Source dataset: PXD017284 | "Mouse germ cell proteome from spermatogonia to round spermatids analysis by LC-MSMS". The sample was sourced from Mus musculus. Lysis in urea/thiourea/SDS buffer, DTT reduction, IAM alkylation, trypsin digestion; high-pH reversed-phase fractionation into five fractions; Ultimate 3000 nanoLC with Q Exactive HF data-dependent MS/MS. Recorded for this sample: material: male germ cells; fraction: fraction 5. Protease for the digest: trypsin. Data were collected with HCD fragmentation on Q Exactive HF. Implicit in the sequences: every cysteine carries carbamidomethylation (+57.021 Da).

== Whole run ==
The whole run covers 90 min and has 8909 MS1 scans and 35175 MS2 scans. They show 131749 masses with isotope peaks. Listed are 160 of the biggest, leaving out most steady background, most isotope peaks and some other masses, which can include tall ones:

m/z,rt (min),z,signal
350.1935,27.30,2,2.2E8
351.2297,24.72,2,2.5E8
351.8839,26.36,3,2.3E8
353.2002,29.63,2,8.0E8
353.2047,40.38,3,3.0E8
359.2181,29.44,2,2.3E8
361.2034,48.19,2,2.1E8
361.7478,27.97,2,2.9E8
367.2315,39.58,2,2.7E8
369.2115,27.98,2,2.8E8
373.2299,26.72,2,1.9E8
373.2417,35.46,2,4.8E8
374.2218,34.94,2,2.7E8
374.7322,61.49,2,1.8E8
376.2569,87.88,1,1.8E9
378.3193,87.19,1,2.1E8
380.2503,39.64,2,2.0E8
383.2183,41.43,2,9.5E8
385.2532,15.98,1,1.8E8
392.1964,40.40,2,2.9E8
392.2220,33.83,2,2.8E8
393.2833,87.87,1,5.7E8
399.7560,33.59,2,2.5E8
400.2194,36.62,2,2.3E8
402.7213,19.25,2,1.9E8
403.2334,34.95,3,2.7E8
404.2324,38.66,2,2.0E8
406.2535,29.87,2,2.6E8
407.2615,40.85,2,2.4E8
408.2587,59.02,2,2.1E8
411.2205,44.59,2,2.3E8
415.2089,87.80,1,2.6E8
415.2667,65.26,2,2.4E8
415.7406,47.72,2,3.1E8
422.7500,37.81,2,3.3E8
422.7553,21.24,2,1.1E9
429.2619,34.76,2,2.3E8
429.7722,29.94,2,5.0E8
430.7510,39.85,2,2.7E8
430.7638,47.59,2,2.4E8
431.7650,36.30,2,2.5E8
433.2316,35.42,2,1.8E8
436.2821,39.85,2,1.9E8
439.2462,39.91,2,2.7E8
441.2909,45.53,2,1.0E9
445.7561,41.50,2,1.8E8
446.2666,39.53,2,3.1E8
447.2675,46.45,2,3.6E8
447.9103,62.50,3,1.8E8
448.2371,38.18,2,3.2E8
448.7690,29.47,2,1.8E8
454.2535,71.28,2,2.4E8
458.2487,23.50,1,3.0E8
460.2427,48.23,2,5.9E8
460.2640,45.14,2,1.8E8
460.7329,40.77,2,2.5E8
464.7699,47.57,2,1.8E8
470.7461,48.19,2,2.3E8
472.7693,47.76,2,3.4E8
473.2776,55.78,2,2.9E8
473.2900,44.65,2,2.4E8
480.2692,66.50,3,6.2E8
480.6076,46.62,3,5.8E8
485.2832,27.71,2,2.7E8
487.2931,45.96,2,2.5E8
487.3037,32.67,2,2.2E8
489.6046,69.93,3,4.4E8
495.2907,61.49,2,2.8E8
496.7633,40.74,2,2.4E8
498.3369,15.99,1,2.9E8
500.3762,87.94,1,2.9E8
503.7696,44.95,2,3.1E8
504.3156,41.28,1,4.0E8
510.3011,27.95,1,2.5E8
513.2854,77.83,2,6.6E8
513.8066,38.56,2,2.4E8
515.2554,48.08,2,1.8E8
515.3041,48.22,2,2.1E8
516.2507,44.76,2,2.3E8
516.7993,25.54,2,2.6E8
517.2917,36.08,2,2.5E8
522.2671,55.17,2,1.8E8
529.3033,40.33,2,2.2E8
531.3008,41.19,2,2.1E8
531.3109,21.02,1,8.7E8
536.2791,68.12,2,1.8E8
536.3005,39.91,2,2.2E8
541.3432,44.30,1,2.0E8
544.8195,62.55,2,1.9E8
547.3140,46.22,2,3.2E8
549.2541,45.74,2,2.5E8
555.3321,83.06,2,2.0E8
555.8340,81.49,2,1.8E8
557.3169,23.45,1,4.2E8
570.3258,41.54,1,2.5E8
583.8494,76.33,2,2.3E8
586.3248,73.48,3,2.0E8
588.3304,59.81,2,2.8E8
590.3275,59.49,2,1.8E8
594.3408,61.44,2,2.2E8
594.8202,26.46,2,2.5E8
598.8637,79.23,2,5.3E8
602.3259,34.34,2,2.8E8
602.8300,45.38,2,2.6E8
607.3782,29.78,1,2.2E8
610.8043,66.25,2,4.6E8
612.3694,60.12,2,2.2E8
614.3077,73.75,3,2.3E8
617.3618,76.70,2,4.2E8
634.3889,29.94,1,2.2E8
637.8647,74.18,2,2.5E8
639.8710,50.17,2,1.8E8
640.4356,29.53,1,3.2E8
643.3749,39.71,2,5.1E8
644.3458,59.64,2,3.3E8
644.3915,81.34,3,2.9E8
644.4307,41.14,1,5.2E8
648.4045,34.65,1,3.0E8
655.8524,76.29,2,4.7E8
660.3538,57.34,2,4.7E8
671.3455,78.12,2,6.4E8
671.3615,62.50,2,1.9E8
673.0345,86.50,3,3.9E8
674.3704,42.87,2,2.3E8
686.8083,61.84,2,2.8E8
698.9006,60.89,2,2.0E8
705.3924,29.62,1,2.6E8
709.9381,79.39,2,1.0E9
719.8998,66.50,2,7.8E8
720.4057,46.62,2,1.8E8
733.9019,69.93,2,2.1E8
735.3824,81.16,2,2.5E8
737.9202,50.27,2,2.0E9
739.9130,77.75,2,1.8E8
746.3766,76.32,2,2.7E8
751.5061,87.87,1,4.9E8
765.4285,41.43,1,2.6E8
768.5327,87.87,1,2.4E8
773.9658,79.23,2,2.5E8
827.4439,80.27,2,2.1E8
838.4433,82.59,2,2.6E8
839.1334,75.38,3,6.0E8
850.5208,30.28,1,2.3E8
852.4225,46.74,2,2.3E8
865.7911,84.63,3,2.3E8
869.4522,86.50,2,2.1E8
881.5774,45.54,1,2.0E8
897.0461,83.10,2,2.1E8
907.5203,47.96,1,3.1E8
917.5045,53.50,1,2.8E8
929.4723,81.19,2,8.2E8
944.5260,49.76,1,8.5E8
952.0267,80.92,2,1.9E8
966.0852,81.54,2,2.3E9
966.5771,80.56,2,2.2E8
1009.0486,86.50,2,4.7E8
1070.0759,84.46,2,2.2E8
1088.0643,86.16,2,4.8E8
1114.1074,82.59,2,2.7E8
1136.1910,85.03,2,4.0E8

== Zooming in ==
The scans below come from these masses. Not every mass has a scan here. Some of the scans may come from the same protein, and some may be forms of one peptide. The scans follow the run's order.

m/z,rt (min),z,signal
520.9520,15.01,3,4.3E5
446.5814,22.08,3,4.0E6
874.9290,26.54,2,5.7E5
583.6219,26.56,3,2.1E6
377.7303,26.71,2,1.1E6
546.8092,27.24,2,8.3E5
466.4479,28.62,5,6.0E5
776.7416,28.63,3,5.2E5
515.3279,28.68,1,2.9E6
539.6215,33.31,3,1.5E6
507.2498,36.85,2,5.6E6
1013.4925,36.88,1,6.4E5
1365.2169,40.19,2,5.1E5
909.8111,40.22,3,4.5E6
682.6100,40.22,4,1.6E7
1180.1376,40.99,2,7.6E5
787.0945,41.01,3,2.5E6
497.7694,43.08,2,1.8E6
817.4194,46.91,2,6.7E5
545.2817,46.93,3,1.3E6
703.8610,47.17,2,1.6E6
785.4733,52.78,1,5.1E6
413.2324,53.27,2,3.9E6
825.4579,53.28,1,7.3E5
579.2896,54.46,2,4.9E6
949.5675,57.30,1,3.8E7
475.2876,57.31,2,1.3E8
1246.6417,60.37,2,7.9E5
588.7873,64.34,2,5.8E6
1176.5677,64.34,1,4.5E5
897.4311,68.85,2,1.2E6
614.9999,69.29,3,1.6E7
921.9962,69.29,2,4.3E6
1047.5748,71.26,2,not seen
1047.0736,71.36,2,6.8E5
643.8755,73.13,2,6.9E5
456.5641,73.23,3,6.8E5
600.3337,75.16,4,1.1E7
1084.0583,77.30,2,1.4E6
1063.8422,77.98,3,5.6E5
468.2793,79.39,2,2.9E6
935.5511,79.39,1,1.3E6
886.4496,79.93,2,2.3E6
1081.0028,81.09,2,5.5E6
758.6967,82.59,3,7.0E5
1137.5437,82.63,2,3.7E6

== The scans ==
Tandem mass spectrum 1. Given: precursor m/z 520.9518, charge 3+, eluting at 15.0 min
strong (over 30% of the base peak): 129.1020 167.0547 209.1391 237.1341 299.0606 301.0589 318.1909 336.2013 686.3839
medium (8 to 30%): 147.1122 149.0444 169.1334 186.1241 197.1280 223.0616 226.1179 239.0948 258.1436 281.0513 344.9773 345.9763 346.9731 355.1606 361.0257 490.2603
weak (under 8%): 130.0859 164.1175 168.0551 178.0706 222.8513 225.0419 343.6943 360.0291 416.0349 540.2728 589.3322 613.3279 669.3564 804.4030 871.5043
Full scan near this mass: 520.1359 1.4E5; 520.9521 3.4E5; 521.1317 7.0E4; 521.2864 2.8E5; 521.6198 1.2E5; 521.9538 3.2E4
First choice: HVVPQEGKPVTNQK (confidence 99%)
Protein: Bleomycin hydrolase (Blmh, Q8R016)
Assignments: 129.10 (y1-H2O); 130.09 (y1-NH3); 147.11 (y1); 209.14 (a2); 237.13 (b2); 258.14 (y2-NH3); 318.19 (b3-H2O); 336.20 (b3); 343.69 (y6²⁺); 355.16 (int(PQE)); 490.26 (y4); 540.27 (int(PQEGK)); 589.33 (y5); 613.33 (y11²⁺); 669.36 (y6-NH3); 686.38 (y6); 871.50 (y8)

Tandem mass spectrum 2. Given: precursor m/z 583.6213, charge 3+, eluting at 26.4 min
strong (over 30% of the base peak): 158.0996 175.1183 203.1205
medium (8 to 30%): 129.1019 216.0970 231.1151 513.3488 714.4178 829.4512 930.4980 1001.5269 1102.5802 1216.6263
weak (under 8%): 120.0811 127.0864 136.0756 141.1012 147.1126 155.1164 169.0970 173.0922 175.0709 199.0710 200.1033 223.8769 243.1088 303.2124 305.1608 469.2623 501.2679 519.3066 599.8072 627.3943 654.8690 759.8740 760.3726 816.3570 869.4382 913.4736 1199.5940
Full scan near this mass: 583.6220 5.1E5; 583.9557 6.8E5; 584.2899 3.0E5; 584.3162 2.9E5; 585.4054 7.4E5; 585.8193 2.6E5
First choice: MVSSQNTATDSNPLKR (confidence 99%)
Protein: Transcription initiation factor TFIID subunit 9B (Taf9b, Q6NZA9)
Assignments: 173.09 (int(TA)); 175.07 (int(SS)); 175.12 (y1); 203.12 (a2); 216.10 (int(SQ)); 231.12 (b2); 243.11 (int(QN)); 303.21 (y2); 501.27 (y9²⁺); 513.35 (y4); 599.81 (y11-H2O²⁺); 627.39 (y5); 714.42 (y6); 759.87 (y14²⁺); 760.37 (y14²⁺ isotope); 829.45 (y7); 913.47 (y8-NH3); 930.50 (y8); 1001.53 (y9); 1102.58 (y10); 1199.59 (y11-NH3); 1216.63 (y11)

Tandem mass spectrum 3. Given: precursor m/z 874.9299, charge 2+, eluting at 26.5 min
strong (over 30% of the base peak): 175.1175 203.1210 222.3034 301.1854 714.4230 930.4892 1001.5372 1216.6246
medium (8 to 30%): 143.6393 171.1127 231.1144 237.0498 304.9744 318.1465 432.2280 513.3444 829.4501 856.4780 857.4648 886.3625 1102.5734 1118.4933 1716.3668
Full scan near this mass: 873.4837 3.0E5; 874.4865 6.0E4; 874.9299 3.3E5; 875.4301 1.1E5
The same neutral mass as scan 2, in a different charge state and at about the same time. The peaks in common include scan 2's y1, y4, y6, y7, y8, y9, y10 and y11.
First choice: MVSSQNTATDSNPLKR (confidence 99%)
Protein: Transcription initiation factor TFIID subunit 9B (Taf9b, Q6NZA9)
Assignments: 175.12 (y1); 203.12 (a2); 231.11 (b2); 318.15 (b3); 513.34 (y4); 714.42 (y6); 829.45 (y7); 930.49 (y8); 1001.54 (y9); 1102.57 (y10); 1216.62 (y11)

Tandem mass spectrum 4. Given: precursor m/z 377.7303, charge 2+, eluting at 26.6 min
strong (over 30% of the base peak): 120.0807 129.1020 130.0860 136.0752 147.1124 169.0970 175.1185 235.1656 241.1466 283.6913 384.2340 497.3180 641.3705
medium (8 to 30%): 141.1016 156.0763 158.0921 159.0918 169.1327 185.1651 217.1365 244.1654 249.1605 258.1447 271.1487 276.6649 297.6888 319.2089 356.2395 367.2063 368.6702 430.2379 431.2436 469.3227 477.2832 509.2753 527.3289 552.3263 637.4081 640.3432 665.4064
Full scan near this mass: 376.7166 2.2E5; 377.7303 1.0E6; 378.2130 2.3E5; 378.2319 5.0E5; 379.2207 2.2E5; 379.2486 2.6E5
First choice: LNRLPAA (confidence 99%)
Protein: Large ribosomal subunit protein uL14 (Rpl23, P62830)
Assignments: 249.16 (b4²⁺); 258.14 (y3); 297.69 (b5²⁺); 356.24 (a3); 367.21 (b3-NH3); 384.23 (b3); 469.32 (a4); 497.32 (b4); 527.33 (y5); 637.41 (a6); 641.37 (y6); 665.41 (b6)

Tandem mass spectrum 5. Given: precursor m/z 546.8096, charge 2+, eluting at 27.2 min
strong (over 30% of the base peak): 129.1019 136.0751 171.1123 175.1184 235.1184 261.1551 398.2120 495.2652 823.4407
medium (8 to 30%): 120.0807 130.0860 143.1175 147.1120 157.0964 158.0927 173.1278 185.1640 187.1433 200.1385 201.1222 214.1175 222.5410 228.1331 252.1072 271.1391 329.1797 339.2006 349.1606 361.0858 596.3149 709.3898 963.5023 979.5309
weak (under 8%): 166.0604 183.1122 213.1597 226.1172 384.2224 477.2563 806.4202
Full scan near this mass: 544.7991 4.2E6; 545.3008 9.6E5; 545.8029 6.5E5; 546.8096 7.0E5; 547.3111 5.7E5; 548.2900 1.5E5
First choice: IGVNLTPHNK (confidence 99%)
Protein: Pyrroline-5-carboxylate reductase 1, mitochondrial (Pycr1, Q922W5)
Assignments: 129.10 (y1-H2O); 130.09 (y1-NH3); 143.12 (a2); 147.11 (y1); 157.10 (int(GV)); 171.11 (b2); 200.14 (int(NL-CO)); 214.12 (int(VN)); 228.13 (int(NL)); 235.12 (int(PH)); 252.11 (int(HN)); 261.16 (y2); 271.14 (int(GVN)); 329.18 (int(NLT)); 349.16 (int(PHN)); 384.22 (b4); 398.21 (y3); 477.26 (y4-H2O); 495.27 (y4); 596.31 (y5); 709.39 (y6); 806.42 (y7-NH3); 823.44 (y7); 979.53 (y9)

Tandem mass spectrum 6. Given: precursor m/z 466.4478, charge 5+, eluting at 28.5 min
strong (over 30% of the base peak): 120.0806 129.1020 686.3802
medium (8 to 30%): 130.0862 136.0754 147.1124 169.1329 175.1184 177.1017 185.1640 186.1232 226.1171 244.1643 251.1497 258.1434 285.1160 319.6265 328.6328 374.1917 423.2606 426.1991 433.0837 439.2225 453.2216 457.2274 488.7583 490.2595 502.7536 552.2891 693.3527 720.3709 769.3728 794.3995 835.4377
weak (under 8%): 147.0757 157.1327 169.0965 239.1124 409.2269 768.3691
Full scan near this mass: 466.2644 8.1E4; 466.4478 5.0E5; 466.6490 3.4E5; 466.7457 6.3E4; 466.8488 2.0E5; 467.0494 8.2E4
Against scan 1, the neutral mass is about 767.37 Da heavier. The peaks in common include scan 1's y1, y4 and y6.
First choice: GAQHVFQHVVPQEGKPVTNQK (confidence 90%)
Protein: Bleomycin hydrolase (Blmh, Q8R016)
Assignments: 120.08 (immonium F); 129.10 (y1-H2O); 130.09 (y1-NH3); 147.11 (y1); 239.11 (b3-H2O); 258.14 (y2-NH3); 453.22 (b8²⁺); 490.26 (y4); 502.75 (b9²⁺); 552.29 (b10²⁺); 686.38 (y6); 768.37 (b7)

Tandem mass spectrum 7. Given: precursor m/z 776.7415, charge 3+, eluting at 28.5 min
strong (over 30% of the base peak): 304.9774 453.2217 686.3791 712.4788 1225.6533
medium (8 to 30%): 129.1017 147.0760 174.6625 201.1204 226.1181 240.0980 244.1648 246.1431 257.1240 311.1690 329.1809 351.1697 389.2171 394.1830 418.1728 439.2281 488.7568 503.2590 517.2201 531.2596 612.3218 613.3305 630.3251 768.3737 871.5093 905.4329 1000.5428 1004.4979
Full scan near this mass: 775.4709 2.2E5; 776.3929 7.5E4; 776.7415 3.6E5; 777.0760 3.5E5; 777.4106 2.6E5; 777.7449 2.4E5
Same neutral mass as scan 6, in a different charge state and at about the same time. Recurring here: scan 6's b7, b8²⁺ and y6.
First choice: GAQHVFQHVVPQEGKPVTNQK (confidence 99%)
Protein: Bleomycin hydrolase (Blmh, Q8R016)
Assignments: 129.10 (y1-H2O); 226.12 (int(PQ)); 240.10 (b3-NH3); 257.12 (b3); 389.22 (y3); 394.18 (b4); 453.22 (b8²⁺); 613.33 (y11²⁺); 686.38 (y6); 768.37 (b7); 871.51 (y8); 905.43 (b8); 1000.54 (y9); 1004.50 (b9); 1225.65 (y11)

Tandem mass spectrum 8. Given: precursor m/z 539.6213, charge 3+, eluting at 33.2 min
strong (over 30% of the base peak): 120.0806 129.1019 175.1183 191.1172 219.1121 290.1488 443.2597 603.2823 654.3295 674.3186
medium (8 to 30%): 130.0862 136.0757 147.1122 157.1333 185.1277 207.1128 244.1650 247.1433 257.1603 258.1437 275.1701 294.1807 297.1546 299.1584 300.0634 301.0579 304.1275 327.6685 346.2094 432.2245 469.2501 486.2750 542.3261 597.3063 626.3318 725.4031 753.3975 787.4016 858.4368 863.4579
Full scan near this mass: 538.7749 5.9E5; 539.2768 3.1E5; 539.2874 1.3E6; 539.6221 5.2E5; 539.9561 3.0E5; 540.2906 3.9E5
First choice: RPASGQGVSSFVPAQK picked at isotope +1 (confidence 99%)
Protein: Serine/threonine-protein kinase Nek1 (Nek1, P51954)
Assignments: 120.08 (immonium F); 129.10 (y1-H2O); 130.09 (y1-NH3); 147.11 (y1); 247.14 (int(FV)); 257.16 (y2-H2O); 258.14 (y2-NH3); 275.17 (y2); 290.15 (b6-H2O²⁺); 297.15 (int(PAQ)); 299.16 (b6²⁺); 327.67 (b7²⁺); 346.21 (y3); 443.26 (y4); 469.25 (b5); 542.33 (y5); 597.31 (b6); 626.33 (a7); 654.33 (b7); 725.40 (a8); 753.40 (b8); 863.46 (y8)

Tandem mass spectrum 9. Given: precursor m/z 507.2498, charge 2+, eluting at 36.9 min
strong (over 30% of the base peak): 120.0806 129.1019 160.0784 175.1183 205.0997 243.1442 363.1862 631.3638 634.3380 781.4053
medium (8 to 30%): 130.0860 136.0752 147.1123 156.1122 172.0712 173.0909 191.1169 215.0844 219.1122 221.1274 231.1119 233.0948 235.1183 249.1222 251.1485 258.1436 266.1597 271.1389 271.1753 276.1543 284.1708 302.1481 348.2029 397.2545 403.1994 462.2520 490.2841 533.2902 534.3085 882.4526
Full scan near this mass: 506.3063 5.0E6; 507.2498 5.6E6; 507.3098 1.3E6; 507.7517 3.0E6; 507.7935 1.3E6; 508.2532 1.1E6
First choice: MTFTAVSEK (confidence 99%)
Protein: Bleomycin hydrolase (Blmh, Q8R016)
Assignments: 120.08 (immonium F); 129.10 (y1-H2O); 130.09 (y1-NH3); 147.11 (y1); 205.10 (a2); 215.08 (b2-H2O); 233.09 (b2); 258.14 (y2-H2O); 276.15 (y2); 363.19 (y3); 462.25 (y4); 533.29 (y5); 634.34 (y6); 781.41 (y7); 882.45 (y8)

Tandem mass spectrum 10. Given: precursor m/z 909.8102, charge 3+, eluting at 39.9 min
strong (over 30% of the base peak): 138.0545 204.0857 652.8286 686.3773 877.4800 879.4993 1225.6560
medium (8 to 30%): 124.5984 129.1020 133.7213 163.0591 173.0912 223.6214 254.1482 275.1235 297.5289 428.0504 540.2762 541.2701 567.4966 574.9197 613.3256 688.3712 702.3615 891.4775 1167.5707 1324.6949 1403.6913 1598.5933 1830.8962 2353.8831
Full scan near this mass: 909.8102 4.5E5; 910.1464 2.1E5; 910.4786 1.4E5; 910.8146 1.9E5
Relative to scan 7, this peptide measures about 399.21 Da heavier. Recurring here: that scan's y6, y11 and y11²⁺. Moved by the same mass, divided by the ion's charge: that scan's b7 to 1167.57 (b11 here), b8²⁺ to 652.83 (b12²⁺ here), b9 to 1403.69 (b13 here).
First choice: ATVQGAQHVFQHVVPQEGKPVTNQK (confidence 90%)
Protein: Bleomycin hydrolase (Blmh, Q8R016)
Assignments: 129.10 (y1-H2O); 173.09 (b2); 254.15 (b3-H2O); 540.28 (int(PQEGK)); 613.33 (y11²⁺); 652.83 (b12²⁺); 686.38 (y6); 702.36 (b13²⁺); 1167.57 (b11); 1225.66 (y11); 1324.69 (y12); 1403.69 (b13)

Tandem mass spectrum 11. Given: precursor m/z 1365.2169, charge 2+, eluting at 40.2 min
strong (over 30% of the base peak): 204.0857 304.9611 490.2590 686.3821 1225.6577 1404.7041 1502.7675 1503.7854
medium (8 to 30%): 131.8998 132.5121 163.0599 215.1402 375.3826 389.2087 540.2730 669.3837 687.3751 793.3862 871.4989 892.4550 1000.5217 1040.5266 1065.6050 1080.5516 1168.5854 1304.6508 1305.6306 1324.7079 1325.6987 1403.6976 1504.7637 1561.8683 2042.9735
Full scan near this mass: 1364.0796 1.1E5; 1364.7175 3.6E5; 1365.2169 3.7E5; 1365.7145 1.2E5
First choice: ATVQGAQHVFQHVVPQEGKPVTNQK picked at isotope +2 (confidence 90%)
Protein: Bleomycin hydrolase (Blmh, Q8R016)
Assignments: 389.21 (y3); 490.26 (y4); 540.27 (int(PQEGK)); 686.38 (y6); 793.39 (b8); 871.50 (y8); 892.46 (b9); 1000.52 (y9); 1225.66 (y11); 1304.65 (b12); 1324.71 (y12); 1403.70 (b13); 1404.70 (b13 isotope); 1502.77 (b14)

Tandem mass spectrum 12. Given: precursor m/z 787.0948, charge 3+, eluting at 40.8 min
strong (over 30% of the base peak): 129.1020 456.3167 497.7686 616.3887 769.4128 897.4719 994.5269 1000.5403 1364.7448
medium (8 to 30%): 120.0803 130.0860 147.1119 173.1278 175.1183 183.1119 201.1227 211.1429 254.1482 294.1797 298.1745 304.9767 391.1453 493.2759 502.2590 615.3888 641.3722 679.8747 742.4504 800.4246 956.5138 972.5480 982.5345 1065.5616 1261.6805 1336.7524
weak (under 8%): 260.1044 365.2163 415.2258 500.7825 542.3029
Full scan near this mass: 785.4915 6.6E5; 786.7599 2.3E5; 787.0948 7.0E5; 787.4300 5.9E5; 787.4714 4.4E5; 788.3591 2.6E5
First choice: LSAVSSRPTTPPVAPPQAVSGPNK picked at isotope +1 (confidence 90%)
Protein: Transcription initiation factor TFIID subunit 9B (Taf9b, Q6NZA9)
Assignments: 129.10 (y1-H2O); 130.09 (y1-NH3); 147.11 (y1); 173.13 (a2); 183.11 (b2-H2O); 201.12 (b2); 254.15 (b3-H2O); 294.18 (int(PPV)); 365.22 (int(PPVA)); 415.23 (y4); 493.28 (int(PPQAV)); 497.77 (y10²⁺); 502.26 (y5); 679.87 (y14²⁺); 800.42 (y8); 897.47 (y9); 972.55 (a10); 982.53 (b10-H2O); 994.53 (y10); 1000.54 (b10); 1065.56 (y11); 1261.68 (y13); 1336.75 (a14); 1364.74 (b14)

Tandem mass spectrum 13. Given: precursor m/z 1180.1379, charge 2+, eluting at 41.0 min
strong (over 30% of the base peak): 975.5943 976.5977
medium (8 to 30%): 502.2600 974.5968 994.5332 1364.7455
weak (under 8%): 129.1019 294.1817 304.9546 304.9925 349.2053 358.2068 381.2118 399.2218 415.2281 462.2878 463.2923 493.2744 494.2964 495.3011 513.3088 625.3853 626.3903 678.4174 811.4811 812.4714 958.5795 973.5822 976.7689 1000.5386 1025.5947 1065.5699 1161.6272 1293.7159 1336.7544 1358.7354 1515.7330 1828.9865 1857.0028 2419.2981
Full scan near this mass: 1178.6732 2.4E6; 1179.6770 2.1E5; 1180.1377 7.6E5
First choice: LSAVSSRPTTPPVAPPQAVSGPNK picked at isotope +1 (confidence 90%)
Protein: Transcription initiation factor TFIID subunit 9B (Taf9b, Q6NZA9)
Assignments: 129.10 (y1-H2O); 358.21 (y3); 415.23 (y4); 502.26 (y5); 994.53 (y10); 1000.54 (b10); 1065.57 (y11); 1293.72 (b13); 1336.75 (a14); 1358.74 (y14); 1364.75 (b14); 1857.00 (b19)

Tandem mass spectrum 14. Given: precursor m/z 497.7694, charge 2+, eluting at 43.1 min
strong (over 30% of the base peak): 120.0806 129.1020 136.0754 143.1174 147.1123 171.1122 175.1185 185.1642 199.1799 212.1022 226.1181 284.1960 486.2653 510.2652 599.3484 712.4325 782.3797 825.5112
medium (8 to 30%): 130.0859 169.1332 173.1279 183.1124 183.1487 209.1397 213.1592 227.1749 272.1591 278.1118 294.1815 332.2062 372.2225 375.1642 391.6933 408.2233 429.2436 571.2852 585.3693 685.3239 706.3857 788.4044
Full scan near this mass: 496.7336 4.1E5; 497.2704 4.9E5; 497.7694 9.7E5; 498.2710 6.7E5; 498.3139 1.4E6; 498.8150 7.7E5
First choice: LVPNYNFK (confidence 99%)
Protein: Neurobeachin like 1 (Nbeal1, E9PYP2)
Assignments: 120.08 (immonium F); 129.10 (y1-H2O); 130.09 (y1-NH3); 136.08 (immonium Y); 147.11 (y1); 185.16 (a2); 213.16 (b2); 294.18 (y2); 375.16 (int(PNY)); 391.69 (y6²⁺); 408.22 (y3); 571.29 (y4); 685.32 (y5); 782.38 (y6)
Likely co-fragmented peptide: AVILIGGPQK/2 at m/z 498.31, with 171.11 (b2); 284.20 (b3); 372.22 (y3); 429.24 (y4); 486.27 (y5); 599.35 (y6); 712.43 (y7); 825.51 (y8)

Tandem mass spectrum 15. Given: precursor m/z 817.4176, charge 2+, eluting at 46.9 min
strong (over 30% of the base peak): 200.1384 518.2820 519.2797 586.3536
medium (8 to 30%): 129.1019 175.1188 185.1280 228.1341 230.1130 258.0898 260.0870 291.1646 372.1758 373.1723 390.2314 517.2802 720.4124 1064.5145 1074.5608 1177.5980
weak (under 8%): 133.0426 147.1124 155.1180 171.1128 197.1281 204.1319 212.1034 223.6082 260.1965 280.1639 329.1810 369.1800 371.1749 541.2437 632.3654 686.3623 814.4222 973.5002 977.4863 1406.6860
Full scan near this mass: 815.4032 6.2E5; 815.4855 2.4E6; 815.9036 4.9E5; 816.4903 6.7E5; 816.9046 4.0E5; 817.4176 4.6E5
First choice: NITQLSYQSHMALK (confidence 99%)
Protein: Type II inositol 1,4,5-trisphosphate 5-phosphatase (Inpp5b, Q8K337)
Assignments: 129.10 (y1-H2O); 147.11 (y1); 200.14 (a2); 228.13 (b2); 260.20 (y2); 329.18 (b3); 686.36 (y6); 814.42 (y7); 977.49 (y8); 1064.51 (y9); 1177.60 (y10)

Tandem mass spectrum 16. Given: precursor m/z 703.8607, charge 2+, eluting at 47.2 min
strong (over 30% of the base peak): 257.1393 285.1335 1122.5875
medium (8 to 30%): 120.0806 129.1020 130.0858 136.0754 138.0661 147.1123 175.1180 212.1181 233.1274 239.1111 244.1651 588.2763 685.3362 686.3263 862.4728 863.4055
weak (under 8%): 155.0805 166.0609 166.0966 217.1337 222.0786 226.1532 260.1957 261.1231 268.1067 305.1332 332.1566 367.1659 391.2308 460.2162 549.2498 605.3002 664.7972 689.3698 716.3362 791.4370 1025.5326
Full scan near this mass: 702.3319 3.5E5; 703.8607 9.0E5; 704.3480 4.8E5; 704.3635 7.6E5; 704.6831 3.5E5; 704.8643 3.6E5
First choice: HFPYAQQQFLK (confidence 99%)
Protein: Nucleotide exchange factor SIL1 (Sil1, Q9EPK6)
Assignments: 120.08 (immonium F); 129.10 (y1-H2O); 130.09 (y1-NH3); 136.08 (immonium Y); 147.11 (y1); 233.13 (int(PY-CO)); 257.14 (a2); 260.20 (y2); 261.12 (int(PY)); 285.13 (b2); 332.16 (int(PYA)); 460.22 (int(PYAQ)); 588.28 (int(PYAQQ)); 716.34 (int(PYAQQQ)); 791.44 (y6); 862.47 (y7); 1025.53 (y8); 1122.59 (y9)

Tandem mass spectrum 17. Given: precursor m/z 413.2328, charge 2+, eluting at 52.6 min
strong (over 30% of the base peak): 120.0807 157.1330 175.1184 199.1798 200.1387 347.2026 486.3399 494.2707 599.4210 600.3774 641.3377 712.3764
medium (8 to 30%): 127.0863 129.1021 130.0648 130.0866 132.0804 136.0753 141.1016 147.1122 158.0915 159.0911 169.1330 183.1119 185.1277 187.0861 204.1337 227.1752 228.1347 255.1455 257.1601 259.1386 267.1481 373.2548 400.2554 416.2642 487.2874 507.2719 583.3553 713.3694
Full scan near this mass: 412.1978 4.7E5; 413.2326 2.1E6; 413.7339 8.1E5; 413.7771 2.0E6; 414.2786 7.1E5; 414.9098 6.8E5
First choice: IAFFATR (confidence 99%)
Protein: Histone-lysine N-methyltransferase SUV39H1 (Suv39h1, O54864)
Assignments: 120.08 (immonium F); 157.13 (a2); 158.09 (y1-NH3); 175.12 (y1); 185.13 (b2); 259.14 (y2-NH3); 347.20 (y3); 494.27 (y4); 641.34 (y5); 712.38 (y6)

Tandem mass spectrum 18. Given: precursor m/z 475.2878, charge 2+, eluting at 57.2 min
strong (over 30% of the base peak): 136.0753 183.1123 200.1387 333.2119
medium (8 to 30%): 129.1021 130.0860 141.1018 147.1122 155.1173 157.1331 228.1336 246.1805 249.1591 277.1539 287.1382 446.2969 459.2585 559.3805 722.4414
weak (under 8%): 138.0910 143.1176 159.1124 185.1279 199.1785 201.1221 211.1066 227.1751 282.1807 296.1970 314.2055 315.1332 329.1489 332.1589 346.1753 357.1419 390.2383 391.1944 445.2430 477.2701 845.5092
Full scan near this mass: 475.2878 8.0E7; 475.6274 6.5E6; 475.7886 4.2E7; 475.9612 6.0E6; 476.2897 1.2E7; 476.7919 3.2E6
First choice: NLYIISVK (confidence 95%)
Protein: Large ribosomal subunit protein uL14 (Rpl23, P62830)
Assignments: 129.10 (y1-H2O); 130.09 (y1-NH3); 136.08 (immonium Y); 147.11 (y1); 183.11 (int(IS-H2O)); 199.18 (int(II-CO)); 200.14 (a2); 201.12 (int(IS)); 211.11 (b2-NH3); 227.18 (int(II)); 228.13 (b2); 246.18 (y2); 249.16 (int(LY-CO)); 277.15 (int(LY)); 296.20 (int(IIS-H2O)); 314.21 (int(IIS)); 333.21 (y3); 390.24 (int(LYI)); 391.19 (b3); 446.30 (y4); 477.27 (int(YIIS)); 559.38 (y5); 722.44 (y6)

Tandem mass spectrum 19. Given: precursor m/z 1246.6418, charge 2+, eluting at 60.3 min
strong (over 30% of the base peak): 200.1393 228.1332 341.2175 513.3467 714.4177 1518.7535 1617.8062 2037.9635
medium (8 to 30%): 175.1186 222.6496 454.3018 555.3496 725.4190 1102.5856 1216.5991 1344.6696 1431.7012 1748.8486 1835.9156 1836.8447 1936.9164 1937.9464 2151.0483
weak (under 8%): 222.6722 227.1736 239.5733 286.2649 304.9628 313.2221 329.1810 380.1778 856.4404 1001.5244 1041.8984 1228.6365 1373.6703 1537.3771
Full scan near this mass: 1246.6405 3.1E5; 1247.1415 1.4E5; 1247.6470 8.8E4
First choice: NILITTSMVSSQNTATDSNPLKR picked at isotope +1 (confidence 99%)
Protein: Transcription initiation factor TFIID subunit 9B (Taf9b, Q6NZA9)
Assignments: 175.12 (y1); 200.14 (a2); 227.17 (int(IL)); 228.13 (b2); 313.22 (a3); 341.22 (b3); 454.30 (b4); 513.35 (y4); 555.35 (b5); 714.42 (y6); 725.42 (b7-H2O); 856.44 (b8-H2O); 1001.52 (y9); 1102.59 (y10); 1216.60 (y11); 1344.67 (y12); 1431.70 (y13); 1518.75 (y14); 1617.81 (y15); 1748.85 (y16); 1835.92 (y17); 1936.92 (y18); 2037.96 (y19); 2151.05 (y20)

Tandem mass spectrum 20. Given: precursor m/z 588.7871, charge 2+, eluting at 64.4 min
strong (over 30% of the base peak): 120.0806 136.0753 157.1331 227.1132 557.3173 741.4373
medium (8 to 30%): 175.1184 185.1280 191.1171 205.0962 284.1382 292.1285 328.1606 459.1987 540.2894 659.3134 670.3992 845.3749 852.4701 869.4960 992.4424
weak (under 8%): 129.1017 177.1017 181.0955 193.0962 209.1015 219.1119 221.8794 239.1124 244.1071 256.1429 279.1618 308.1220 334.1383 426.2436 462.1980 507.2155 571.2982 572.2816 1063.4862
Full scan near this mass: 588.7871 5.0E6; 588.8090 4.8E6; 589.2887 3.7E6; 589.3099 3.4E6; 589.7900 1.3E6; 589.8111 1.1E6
First choice: LAFGESLMTHA (confidence 99%)
Protein: Bleomycin hydrolase (Blmh, Q8R016)
Assignments: 120.08 (immonium F); 157.13 (a2); 185.13 (b2); 209.10 (y2-H2O); 227.11 (y2); 328.16 (y3); 334.14 (int(FGE)); 459.20 (y4); 572.28 (y5); 659.31 (y6); 845.37 (y8); 992.44 (y9); 1063.49 (y10)

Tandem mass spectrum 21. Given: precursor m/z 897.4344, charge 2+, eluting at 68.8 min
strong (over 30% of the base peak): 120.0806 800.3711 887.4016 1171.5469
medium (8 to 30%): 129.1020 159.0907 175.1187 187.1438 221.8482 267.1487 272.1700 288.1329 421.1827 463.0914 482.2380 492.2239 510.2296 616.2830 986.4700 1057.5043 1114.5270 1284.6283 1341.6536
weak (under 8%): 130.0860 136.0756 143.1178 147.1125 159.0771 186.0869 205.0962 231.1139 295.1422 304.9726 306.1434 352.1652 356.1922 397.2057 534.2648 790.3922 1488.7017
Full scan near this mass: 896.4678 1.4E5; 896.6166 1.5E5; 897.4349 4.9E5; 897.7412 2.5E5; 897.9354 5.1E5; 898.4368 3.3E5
First choice: ASFFGIGGAVSPSPCSPR (confidence 99%)
Protein: Serine/threonine-protein kinase Nek1 (Nek1, P51954)
Assignments: 120.08 (immonium F); 159.08 (b2); 175.12 (y1); 186.09 (int(GGA)); 205.10 (int(FG)); 267.15 (int(FF-CO)); 272.17 (y2); 288.13 (b3-H2O); 295.14 (int(FF)); 306.14 (b3); 352.17 (int(FFG)); 482.24 (a5); 492.22 (b5-H2O); 510.23 (b5); 616.28 (y5); 790.39 (b9-H2O); 800.37 (y7); 887.40 (y8); 986.47 (y9); 1057.50 (y10); 1114.53 (y11); 1171.55 (y12); 1284.63 (y13); 1341.65 (y14); 1488.70 (y15)

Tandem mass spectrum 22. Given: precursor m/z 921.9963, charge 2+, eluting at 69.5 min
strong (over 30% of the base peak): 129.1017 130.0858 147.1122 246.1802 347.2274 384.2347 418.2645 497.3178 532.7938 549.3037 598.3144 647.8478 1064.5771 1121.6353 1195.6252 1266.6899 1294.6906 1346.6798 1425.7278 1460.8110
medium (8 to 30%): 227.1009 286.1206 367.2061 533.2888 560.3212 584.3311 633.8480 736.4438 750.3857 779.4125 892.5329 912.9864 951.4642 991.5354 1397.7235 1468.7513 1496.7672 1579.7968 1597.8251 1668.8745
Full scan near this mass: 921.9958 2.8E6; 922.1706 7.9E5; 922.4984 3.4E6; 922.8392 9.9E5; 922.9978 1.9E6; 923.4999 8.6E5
Relative to scan 4, the neutral mass is about 1088.53 Da heavier. Shared peaks include scan 4's b3 and b4. Shifted by that mass: that scan's y3 to 1346.68 (y14 here).
First choice: LNRLPAAGVGDMVMATVK (confidence 99%)
Protein: Large ribosomal subunit protein uL14 (Rpl23, P62830)
Assignments: 129.10 (y1-H2O); 130.09 (y1-NH3); 147.11 (y1); 246.18 (y2); 347.23 (y3); 367.21 (b3-NH3); 384.23 (b3); 418.26 (y4); 497.32 (b4); 532.79 (b11²⁺); 549.30 (y5); 598.31 (b12²⁺); 647.85 (b13²⁺); 736.44 (b7); 779.41 (y7); 892.53 (b9); 912.99 (parent-H2O²⁺); 951.46 (y9); 1064.58 (b11); 1195.63 (b12); 1266.69 (a13); 1294.69 (b13); 1346.68 (y14); 1425.73 (b14); 1496.77 (b15); 1579.80 (b16-H2O); 1597.83 (b16)

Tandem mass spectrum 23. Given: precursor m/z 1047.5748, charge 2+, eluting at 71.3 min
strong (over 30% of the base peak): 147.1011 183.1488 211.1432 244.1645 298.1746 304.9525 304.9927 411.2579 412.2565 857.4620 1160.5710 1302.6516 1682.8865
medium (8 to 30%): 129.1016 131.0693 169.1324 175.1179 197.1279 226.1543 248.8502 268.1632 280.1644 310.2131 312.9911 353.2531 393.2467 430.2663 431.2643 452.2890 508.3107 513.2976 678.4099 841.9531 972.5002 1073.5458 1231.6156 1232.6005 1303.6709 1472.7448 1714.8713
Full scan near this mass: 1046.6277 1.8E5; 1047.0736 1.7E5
First choice: LPVTPLGLAASTN[Deamidated]GSSITPAPK picked at isotope +1 (confidence 90%)
Protein: AT-rich interactive domain-containing protein 3A (Arid3a, Q62431)
Assignments: 129.10 (y1-H2O); 169.13 (int(PV-CO)); 183.15 (a2); 197.13 (int(PV)); 211.14 (b2); 226.15 (y2-H2O); 244.16 (y2); 268.16 (int(PLG)); 298.17 (y3-NH3); 310.21 (b3); 393.25 (b4-H2O); 411.26 (b4); 412.26 (y4); 508.31 (b5); 513.30 (y5); 678.41 (b7); 841.95 (y18²⁺); 857.46 (y9); 972.50 (y10); 1073.55 (y11); 1160.57 (y12); 1231.62 (y13); 1302.65 (y14); 1472.74 (y16); 1682.89 (y18)

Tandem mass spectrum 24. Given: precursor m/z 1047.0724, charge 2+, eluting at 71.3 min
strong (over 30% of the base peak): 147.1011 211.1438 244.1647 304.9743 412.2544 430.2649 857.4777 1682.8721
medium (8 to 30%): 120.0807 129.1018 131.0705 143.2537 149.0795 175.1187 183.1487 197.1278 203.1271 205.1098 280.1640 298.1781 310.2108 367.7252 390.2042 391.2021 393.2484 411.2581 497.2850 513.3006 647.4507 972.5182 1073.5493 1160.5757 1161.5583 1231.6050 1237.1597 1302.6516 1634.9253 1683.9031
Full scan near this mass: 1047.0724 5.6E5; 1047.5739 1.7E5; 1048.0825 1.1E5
First choice: LPVTPLGLAASTN[Deamidated]GSSITPAPK (confidence 98%)
Protein: AT-rich interactive domain-containing protein 3A (Arid3a, Q62431)
Assignments: 129.10 (y1-H2O); 183.15 (a2); 197.13 (int(PV)); 211.14 (b2); 244.16 (y2); 298.18 (y3-NH3); 310.21 (b3); 393.25 (b4-H2O); 411.26 (b4); 412.25 (y4); 513.30 (y5); 857.48 (y9); 1073.55 (y11); 1160.58 (y12); 1231.61 (y13); 1302.65 (y14); 1682.87 (y18)

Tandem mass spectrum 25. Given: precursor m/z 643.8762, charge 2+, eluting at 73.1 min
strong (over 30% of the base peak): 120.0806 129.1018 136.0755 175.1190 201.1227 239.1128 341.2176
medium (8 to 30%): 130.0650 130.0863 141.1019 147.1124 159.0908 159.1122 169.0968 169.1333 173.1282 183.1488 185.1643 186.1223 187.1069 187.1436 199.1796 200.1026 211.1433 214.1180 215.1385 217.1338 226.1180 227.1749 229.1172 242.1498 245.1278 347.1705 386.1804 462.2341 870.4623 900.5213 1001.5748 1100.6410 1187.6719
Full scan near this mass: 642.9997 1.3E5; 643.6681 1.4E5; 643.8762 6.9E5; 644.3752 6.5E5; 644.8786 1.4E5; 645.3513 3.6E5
First choice: VSVTIRPGMTLL (confidence 80%)
Protein: D-dopachrome decarboxylase (Ddt, O35215), if the peptide is right
Assignments: 159.11 (a2); 169.10 (b2-H2O); 187.11 (b2); 227.17 (y2-H2O); 900.52 (y8); 1001.57 (y9); 1100.64 (y10); 1187.67 (y11)

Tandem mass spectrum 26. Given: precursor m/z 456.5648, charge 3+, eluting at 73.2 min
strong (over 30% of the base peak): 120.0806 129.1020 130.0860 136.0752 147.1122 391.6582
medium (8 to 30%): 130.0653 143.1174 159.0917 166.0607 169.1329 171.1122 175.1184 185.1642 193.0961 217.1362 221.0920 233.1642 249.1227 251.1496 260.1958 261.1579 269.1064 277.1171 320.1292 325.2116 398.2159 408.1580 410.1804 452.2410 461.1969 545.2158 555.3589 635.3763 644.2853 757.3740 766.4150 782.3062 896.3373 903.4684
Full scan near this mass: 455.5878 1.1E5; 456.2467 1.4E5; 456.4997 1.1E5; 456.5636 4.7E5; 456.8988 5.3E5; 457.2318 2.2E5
First choice: IGYMHMFEVLK (confidence 99%)
Protein: Neurobeachin like 1 (Nbeal1, E9PYP2)
Assignments: 120.08 (immonium F); 129.10 (y1-H2O); 130.09 (y1-NH3); 136.08 (immonium Y); 143.12 (a2); 147.11 (y1); 171.11 (b2); 193.10 (int(GY-CO)); 221.09 (int(GY)); 249.12 (int(FE-CO)); 260.20 (y2); 269.11 (int(MH)); 277.12 (int(FE)); 408.16 (int(MFE)); 452.24 (y7²⁺); 545.22 (int(HMFE)); 635.38 (y5); 766.42 (y6); 903.47 (y7)

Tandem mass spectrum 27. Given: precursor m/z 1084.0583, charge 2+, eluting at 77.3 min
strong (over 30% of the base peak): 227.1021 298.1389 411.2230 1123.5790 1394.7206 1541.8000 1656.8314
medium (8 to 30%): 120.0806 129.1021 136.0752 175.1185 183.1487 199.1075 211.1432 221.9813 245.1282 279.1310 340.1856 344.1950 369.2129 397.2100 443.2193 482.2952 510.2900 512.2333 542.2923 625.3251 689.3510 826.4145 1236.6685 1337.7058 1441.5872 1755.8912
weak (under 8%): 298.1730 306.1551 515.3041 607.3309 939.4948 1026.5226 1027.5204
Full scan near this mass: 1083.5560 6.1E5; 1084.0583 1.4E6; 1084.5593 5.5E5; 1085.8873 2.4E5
First choice: LPEAVDFGTLPSLHFVHMR picked at isotope +1 (confidence 99%)
Protein: G-rich sequence factor 1 (Grsf1, Q8C5Q4)
Assignments: 120.08 (immonium F); 175.12 (y1); 183.15 (a2); 199.11 (int(PE-CO)); 211.14 (b2); 227.10 (int(PE)); 298.14 (int(PEA)); 298.17 (int(LPS)); 306.16 (y2); 340.19 (b3); 369.21 (int(GTLP)); 397.21 (int(PEAV)); 411.22 (b4); 443.22 (y3); 482.30 (a5); 510.29 (b5); 512.23 (int(PEAVD)); 542.29 (y4); 625.33 (b6); 689.35 (y5); 826.41 (y6); 939.49 (y7); 1026.52 (y8); 1027.52 (y8 isotope); 1123.58 (y9); 1236.67 (y10); 1337.71 (y11); 1394.72 (y12); 1541.80 (y13); 1656.83 (y14); 1755.89 (y15)

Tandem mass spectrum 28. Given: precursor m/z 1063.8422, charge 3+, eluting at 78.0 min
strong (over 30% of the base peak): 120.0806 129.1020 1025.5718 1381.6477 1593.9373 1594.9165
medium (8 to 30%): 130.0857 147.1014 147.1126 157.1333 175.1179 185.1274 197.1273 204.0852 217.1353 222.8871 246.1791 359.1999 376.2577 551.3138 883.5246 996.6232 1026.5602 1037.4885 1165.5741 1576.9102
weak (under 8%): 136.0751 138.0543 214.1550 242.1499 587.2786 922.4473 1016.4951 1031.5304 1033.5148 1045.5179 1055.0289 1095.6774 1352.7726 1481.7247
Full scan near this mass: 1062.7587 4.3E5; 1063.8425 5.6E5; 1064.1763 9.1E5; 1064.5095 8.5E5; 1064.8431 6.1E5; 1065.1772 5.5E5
First choice: LAFGESLMTHAMTFTAVSEKDNQEGTFVK (confidence 90%)
Protein: Bleomycin hydrolase (Blmh, Q8R016)
Assignments: 120.08 (immonium F); 129.10 (y1-H2O); 130.09 (y1-NH3); 147.11 (y1); 157.13 (a2); 185.13 (b2); 197.13 (y3²⁺); 246.18 (y2); 551.31 (y5); 587.28 (b6-H2O); 922.45 (y8); 1037.49 (y9); 1165.57 (y10); 1381.65 (y12)

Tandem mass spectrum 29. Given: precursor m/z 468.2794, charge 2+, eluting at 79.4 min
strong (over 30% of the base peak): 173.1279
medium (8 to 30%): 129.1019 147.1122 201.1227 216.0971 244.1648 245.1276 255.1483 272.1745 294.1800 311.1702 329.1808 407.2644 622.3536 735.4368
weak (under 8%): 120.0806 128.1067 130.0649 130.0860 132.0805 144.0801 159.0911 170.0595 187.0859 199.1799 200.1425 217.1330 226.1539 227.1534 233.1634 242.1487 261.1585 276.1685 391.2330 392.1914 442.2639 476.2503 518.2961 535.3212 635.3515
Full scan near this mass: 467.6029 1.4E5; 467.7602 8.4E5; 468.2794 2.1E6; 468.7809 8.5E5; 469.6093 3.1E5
First choice: SLLSQLFK (confidence 99%)
Protein: Serine/threonine-protein kinase Nek1 (Nek1, P51954)
Assignments: 120.08 (immonium F); 129.10 (y1-H2O); 130.09 (y1-NH3); 147.11 (y1); 173.13 (a2); 201.12 (b2); 216.10 (int(SQ)); 233.16 (int(LF-CO)); 242.15 (int(QL)); 261.16 (int(LF)); 276.17 (y2-H2O); 294.18 (y2); 311.17 (int(LSQ-H2O)); 329.18 (int(LSQ)); 407.26 (y3); 442.26 (int(LLSQ)); 476.25 (int(SQLF)); 518.30 (y4-NH3); 535.32 (y4); 622.35 (y5); 735.44 (y6)

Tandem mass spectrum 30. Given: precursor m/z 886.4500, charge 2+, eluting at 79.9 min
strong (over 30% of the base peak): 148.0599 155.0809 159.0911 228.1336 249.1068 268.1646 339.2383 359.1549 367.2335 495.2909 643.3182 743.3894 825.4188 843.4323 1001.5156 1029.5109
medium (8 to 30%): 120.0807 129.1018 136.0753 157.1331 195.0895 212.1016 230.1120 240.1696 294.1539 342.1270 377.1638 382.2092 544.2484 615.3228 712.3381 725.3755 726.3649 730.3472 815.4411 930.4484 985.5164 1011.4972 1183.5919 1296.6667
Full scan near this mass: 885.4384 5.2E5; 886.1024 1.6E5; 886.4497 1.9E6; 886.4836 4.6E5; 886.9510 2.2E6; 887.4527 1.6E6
First choice: HGVSYVSLWPGLVQTE (confidence 99%)
Protein: Dehydrogenase/reductase SDR family member 1 (Dhrs1, Q99L04)
Assignments: 136.08 (immonium Y); 148.06 (y1); 155.08 (int(PG)); 159.09 (immonium W); 195.09 (b2); 212.10 (int(QT-H2O)); 228.13 (int(VQ)); 230.11 (int(QT)); 249.11 (y2); 268.16 (int(PGL)); 294.15 (b3); 359.15 (y3-H2O); 367.23 (int(PGLV)); 377.16 (y3); 495.29 (int(PGLVQ)); 544.25 (b5); 615.32 (a6); 643.32 (b6); 712.34 (b7-H2O); 725.38 (y7-H2O); 726.36 (y7-NH3); 730.35 (b7); 743.39 (y7); 815.44 (a8); 825.42 (b8-H2O); 843.43 (b8); 1001.52 (a9); 1011.50 (b9-H2O); 1029.51 (b9); 1183.59 (b11); 1296.67 (b12)

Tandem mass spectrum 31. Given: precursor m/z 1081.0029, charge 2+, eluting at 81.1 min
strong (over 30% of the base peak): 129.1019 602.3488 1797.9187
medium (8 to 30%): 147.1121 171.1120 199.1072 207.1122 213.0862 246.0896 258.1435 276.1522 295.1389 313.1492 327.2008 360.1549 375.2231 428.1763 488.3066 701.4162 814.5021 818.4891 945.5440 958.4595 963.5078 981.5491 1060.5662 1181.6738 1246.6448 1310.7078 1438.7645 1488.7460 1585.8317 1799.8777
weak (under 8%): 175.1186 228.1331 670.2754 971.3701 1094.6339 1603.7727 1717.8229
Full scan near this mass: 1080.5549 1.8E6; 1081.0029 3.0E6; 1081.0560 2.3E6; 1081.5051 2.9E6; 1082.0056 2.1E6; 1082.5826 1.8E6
First choice: MNPTNDGGQWDMLVNIVEK (confidence 99%)
Protein: Bleomycin hydrolase (Blmh, Q8R016)
Assignments: 129.10 (y1-H2O); 147.11 (y1); 246.09 (b2); 258.14 (y2-H2O); 276.15 (y2); 295.14 (int(NPT-H2O)); 313.15 (int(NPT)); 327.20 (int(LVN)); 360.15 (int(DML)); 375.22 (y3); 428.18 (int(PTND)); 488.31 (y4); 602.35 (y5); 701.42 (y6); 814.50 (y7); 945.54 (y8); 958.46 (y17²⁺); 1060.57 (y9); 1246.64 (y10); 1488.75 (y13); 1603.77 (y14); 1717.82 (y15)

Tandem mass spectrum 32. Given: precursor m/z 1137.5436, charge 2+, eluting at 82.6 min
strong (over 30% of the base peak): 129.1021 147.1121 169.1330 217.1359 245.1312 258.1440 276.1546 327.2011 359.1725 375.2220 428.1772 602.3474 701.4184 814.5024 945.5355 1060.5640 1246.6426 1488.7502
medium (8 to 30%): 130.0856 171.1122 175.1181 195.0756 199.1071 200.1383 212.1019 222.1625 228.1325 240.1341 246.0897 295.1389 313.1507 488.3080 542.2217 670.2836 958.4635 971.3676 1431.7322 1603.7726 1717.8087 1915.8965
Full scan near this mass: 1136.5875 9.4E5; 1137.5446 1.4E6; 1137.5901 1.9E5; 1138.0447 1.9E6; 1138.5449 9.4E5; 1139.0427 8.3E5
Relative to scan 31, this peptide measures about 113.08 Da heavier. Shared peaks include that scan's y7, y8, y9, y10, y13, y14, y15 and y17²⁺. Moved by the same mass: scan 31's b2 to 359.17 (b3 here).
First choice: LMNPTNDGGQWDMLVNIVEK (confidence 99%)
Protein: Bleomycin hydrolase (Blmh, Q8R016)
Assignments: 129.10 (y1-H2O); 130.09 (y1-NH3); 147.11 (y1); 171.11 (int(PT-CO)); 199.11 (int(PT)); 200.14 (int(NI-CO)); 212.10 (int(NP)); 217.14 (a2); 228.13 (int(NI)); 245.13 (b2); 246.09 (int(MN)); 258.14 (y2-H2O); 276.15 (y2); 295.14 (int(NPT-H2O)); 313.15 (int(NPT)); 327.20 (int(LVN)); 359.17 (b3); 375.22 (y3); 428.18 (int(PTND)); 488.31 (y4); 542.22 (int(PTNDGG)); 602.35 (y5); 701.42 (y6); 814.50 (y7); 945.54 (y8); 958.46 (y17²⁺); 1060.56 (y9); 1246.64 (y10); 1431.73 (y12); 1488.75 (y13); 1603.77 (y14); 1717.81 (y15); 1915.90 (y17)

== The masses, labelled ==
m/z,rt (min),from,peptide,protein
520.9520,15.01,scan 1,HVVPQEGKPVTNQK,Blmh
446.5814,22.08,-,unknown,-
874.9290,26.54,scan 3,MVSSQNTATDSNPLKR,Taf9b
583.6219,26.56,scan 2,MVSSQNTATDSNPLKR,Taf9b
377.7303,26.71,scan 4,LNRLPAA,Rpl23
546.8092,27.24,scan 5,IGVNLTPHNK,Pycr1
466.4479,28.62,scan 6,GAQHVFQHVVPQEGKPVTNQK,Blmh
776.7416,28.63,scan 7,GAQHVFQHVVPQEGKPVTNQK,Blmh
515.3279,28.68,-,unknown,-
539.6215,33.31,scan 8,RPASGQGVSSFVPAQK picked at isotope +1,Nek1
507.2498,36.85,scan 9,MTFTAVSEK,Blmh
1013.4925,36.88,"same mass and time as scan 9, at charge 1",MTFTAVSEK,Blmh
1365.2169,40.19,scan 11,ATVQGAQHVFQHVVPQEGKPVTNQK picked at isotope +2,Blmh
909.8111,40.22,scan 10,ATVQGAQHVFQHVVPQEGKPVTNQK,Blmh
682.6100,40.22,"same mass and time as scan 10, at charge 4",ATVQGAQHVFQHVVPQEGKPVTNQK,Blmh
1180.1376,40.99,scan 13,LSAVSSRPTTPPVAPPQAVSGPNK picked at isotope +1,Taf9b
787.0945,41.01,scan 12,LSAVSSRPTTPPVAPPQAVSGPNK picked at isotope +1,Taf9b
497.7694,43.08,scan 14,LVPNYNFK,Nbeal1
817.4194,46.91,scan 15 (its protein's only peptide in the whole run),NITQLSYQSHMALK,Inpp5b (rests on one peptide)
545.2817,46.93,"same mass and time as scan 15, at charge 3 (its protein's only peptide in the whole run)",NITQLSYQSHMALK,Inpp5b (rests on one peptide)
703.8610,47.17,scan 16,HFPYAQQQFLK,Sil1
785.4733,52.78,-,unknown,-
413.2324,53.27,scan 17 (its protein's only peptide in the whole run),IAFFATR,Suv39h1 (rests on one peptide)
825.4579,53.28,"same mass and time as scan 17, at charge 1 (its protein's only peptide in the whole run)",IAFFATR,Suv39h1 (rests on one peptide)
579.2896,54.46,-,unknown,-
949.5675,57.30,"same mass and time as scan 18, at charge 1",NLYIISVK,Rpl23
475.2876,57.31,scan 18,NLYIISVK,Rpl23
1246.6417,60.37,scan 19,NILITTSMVSSQNTATDSNPLKR picked at isotope +1,Taf9b
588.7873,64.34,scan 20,LAFGESLMTHA,Blmh
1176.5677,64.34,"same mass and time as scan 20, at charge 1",LAFGESLMTHA,Blmh
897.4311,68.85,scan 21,ASFFGIGGAVSPSPCSPR,Nek1
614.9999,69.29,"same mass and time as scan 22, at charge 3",LNRLPAAGVGDMVMATVK,Rpl23
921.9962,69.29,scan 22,LNRLPAAGVGDMVMATVK,Rpl23
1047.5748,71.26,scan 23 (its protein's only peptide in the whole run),LPVTPLGLAASTN[Deamidated]GSSITPAPK picked at isotope +1,Arid3a (rests on one peptide)
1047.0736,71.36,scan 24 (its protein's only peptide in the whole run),LPVTPLGLAASTN[Deamidated]GSSITPAPK,Arid3a (rests on one peptide)
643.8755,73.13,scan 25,VSVTIRPGMTLL (uncertain),"Ddt, if the peptide is right"
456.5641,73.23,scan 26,IGYMHMFEVLK,Nbeal1
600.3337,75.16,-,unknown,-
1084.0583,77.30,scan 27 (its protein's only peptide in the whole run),LPEAVDFGTLPSLHFVHMR picked at isotope +1,Grsf1 (rests on one peptide)
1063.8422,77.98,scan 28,LAFGESLMTHAMTFTAVSEKDNQEGTFVK,Blmh
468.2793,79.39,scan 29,SLLSQLFK,Nek1
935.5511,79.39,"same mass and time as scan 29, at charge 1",SLLSQLFK,Nek1
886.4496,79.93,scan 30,HGVSYVSLWPGLVQTE,Dhrs1
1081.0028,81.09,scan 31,MNPTNDGGQWDMLVNIVEK,Blmh
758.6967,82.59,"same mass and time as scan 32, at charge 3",LMNPTNDGGQWDMLVNIVEK,Blmh
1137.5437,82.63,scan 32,LMNPTNDGGQWDMLVNIVEK,Blmh

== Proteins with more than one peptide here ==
- Scans 1, 6, 7, 9, 10, 11, 20, 28, 31 and 32: 8 peptides of Bleomycin hydrolase (Blmh, Q8R016). These scans cover residues 44-68, 137-156 and 363-391 of its 455 residues.
- Scans 2, 3, 12, 13 and 19: 3 peptides of Transcription initiation factor TFIID subunit 9B (Taf9b, Q6NZA9). These scans cover residues 146-169 and 216-238 of its 249 residues.
- Scans 4, 18 and 22: 3 peptides of Large ribosomal subunit protein uL14 (Rpl23, P62830). These scans cover residues 36-43 and 49-66 of its 140 residues.
- Scans 8, 21 and 29: 3 peptides of Serine/threonine-protein kinase Nek1 (Nek1, P51954). These scans cover residues 233-240, 292-307 and 422-439 of its 1203 residues.
- Scans 14 and 26: 2 peptides of Neurobeachin like 1 (Nbeal1, E9PYP2). These scans cover residues 401-411 and 1809-1816 of its 2688 residues.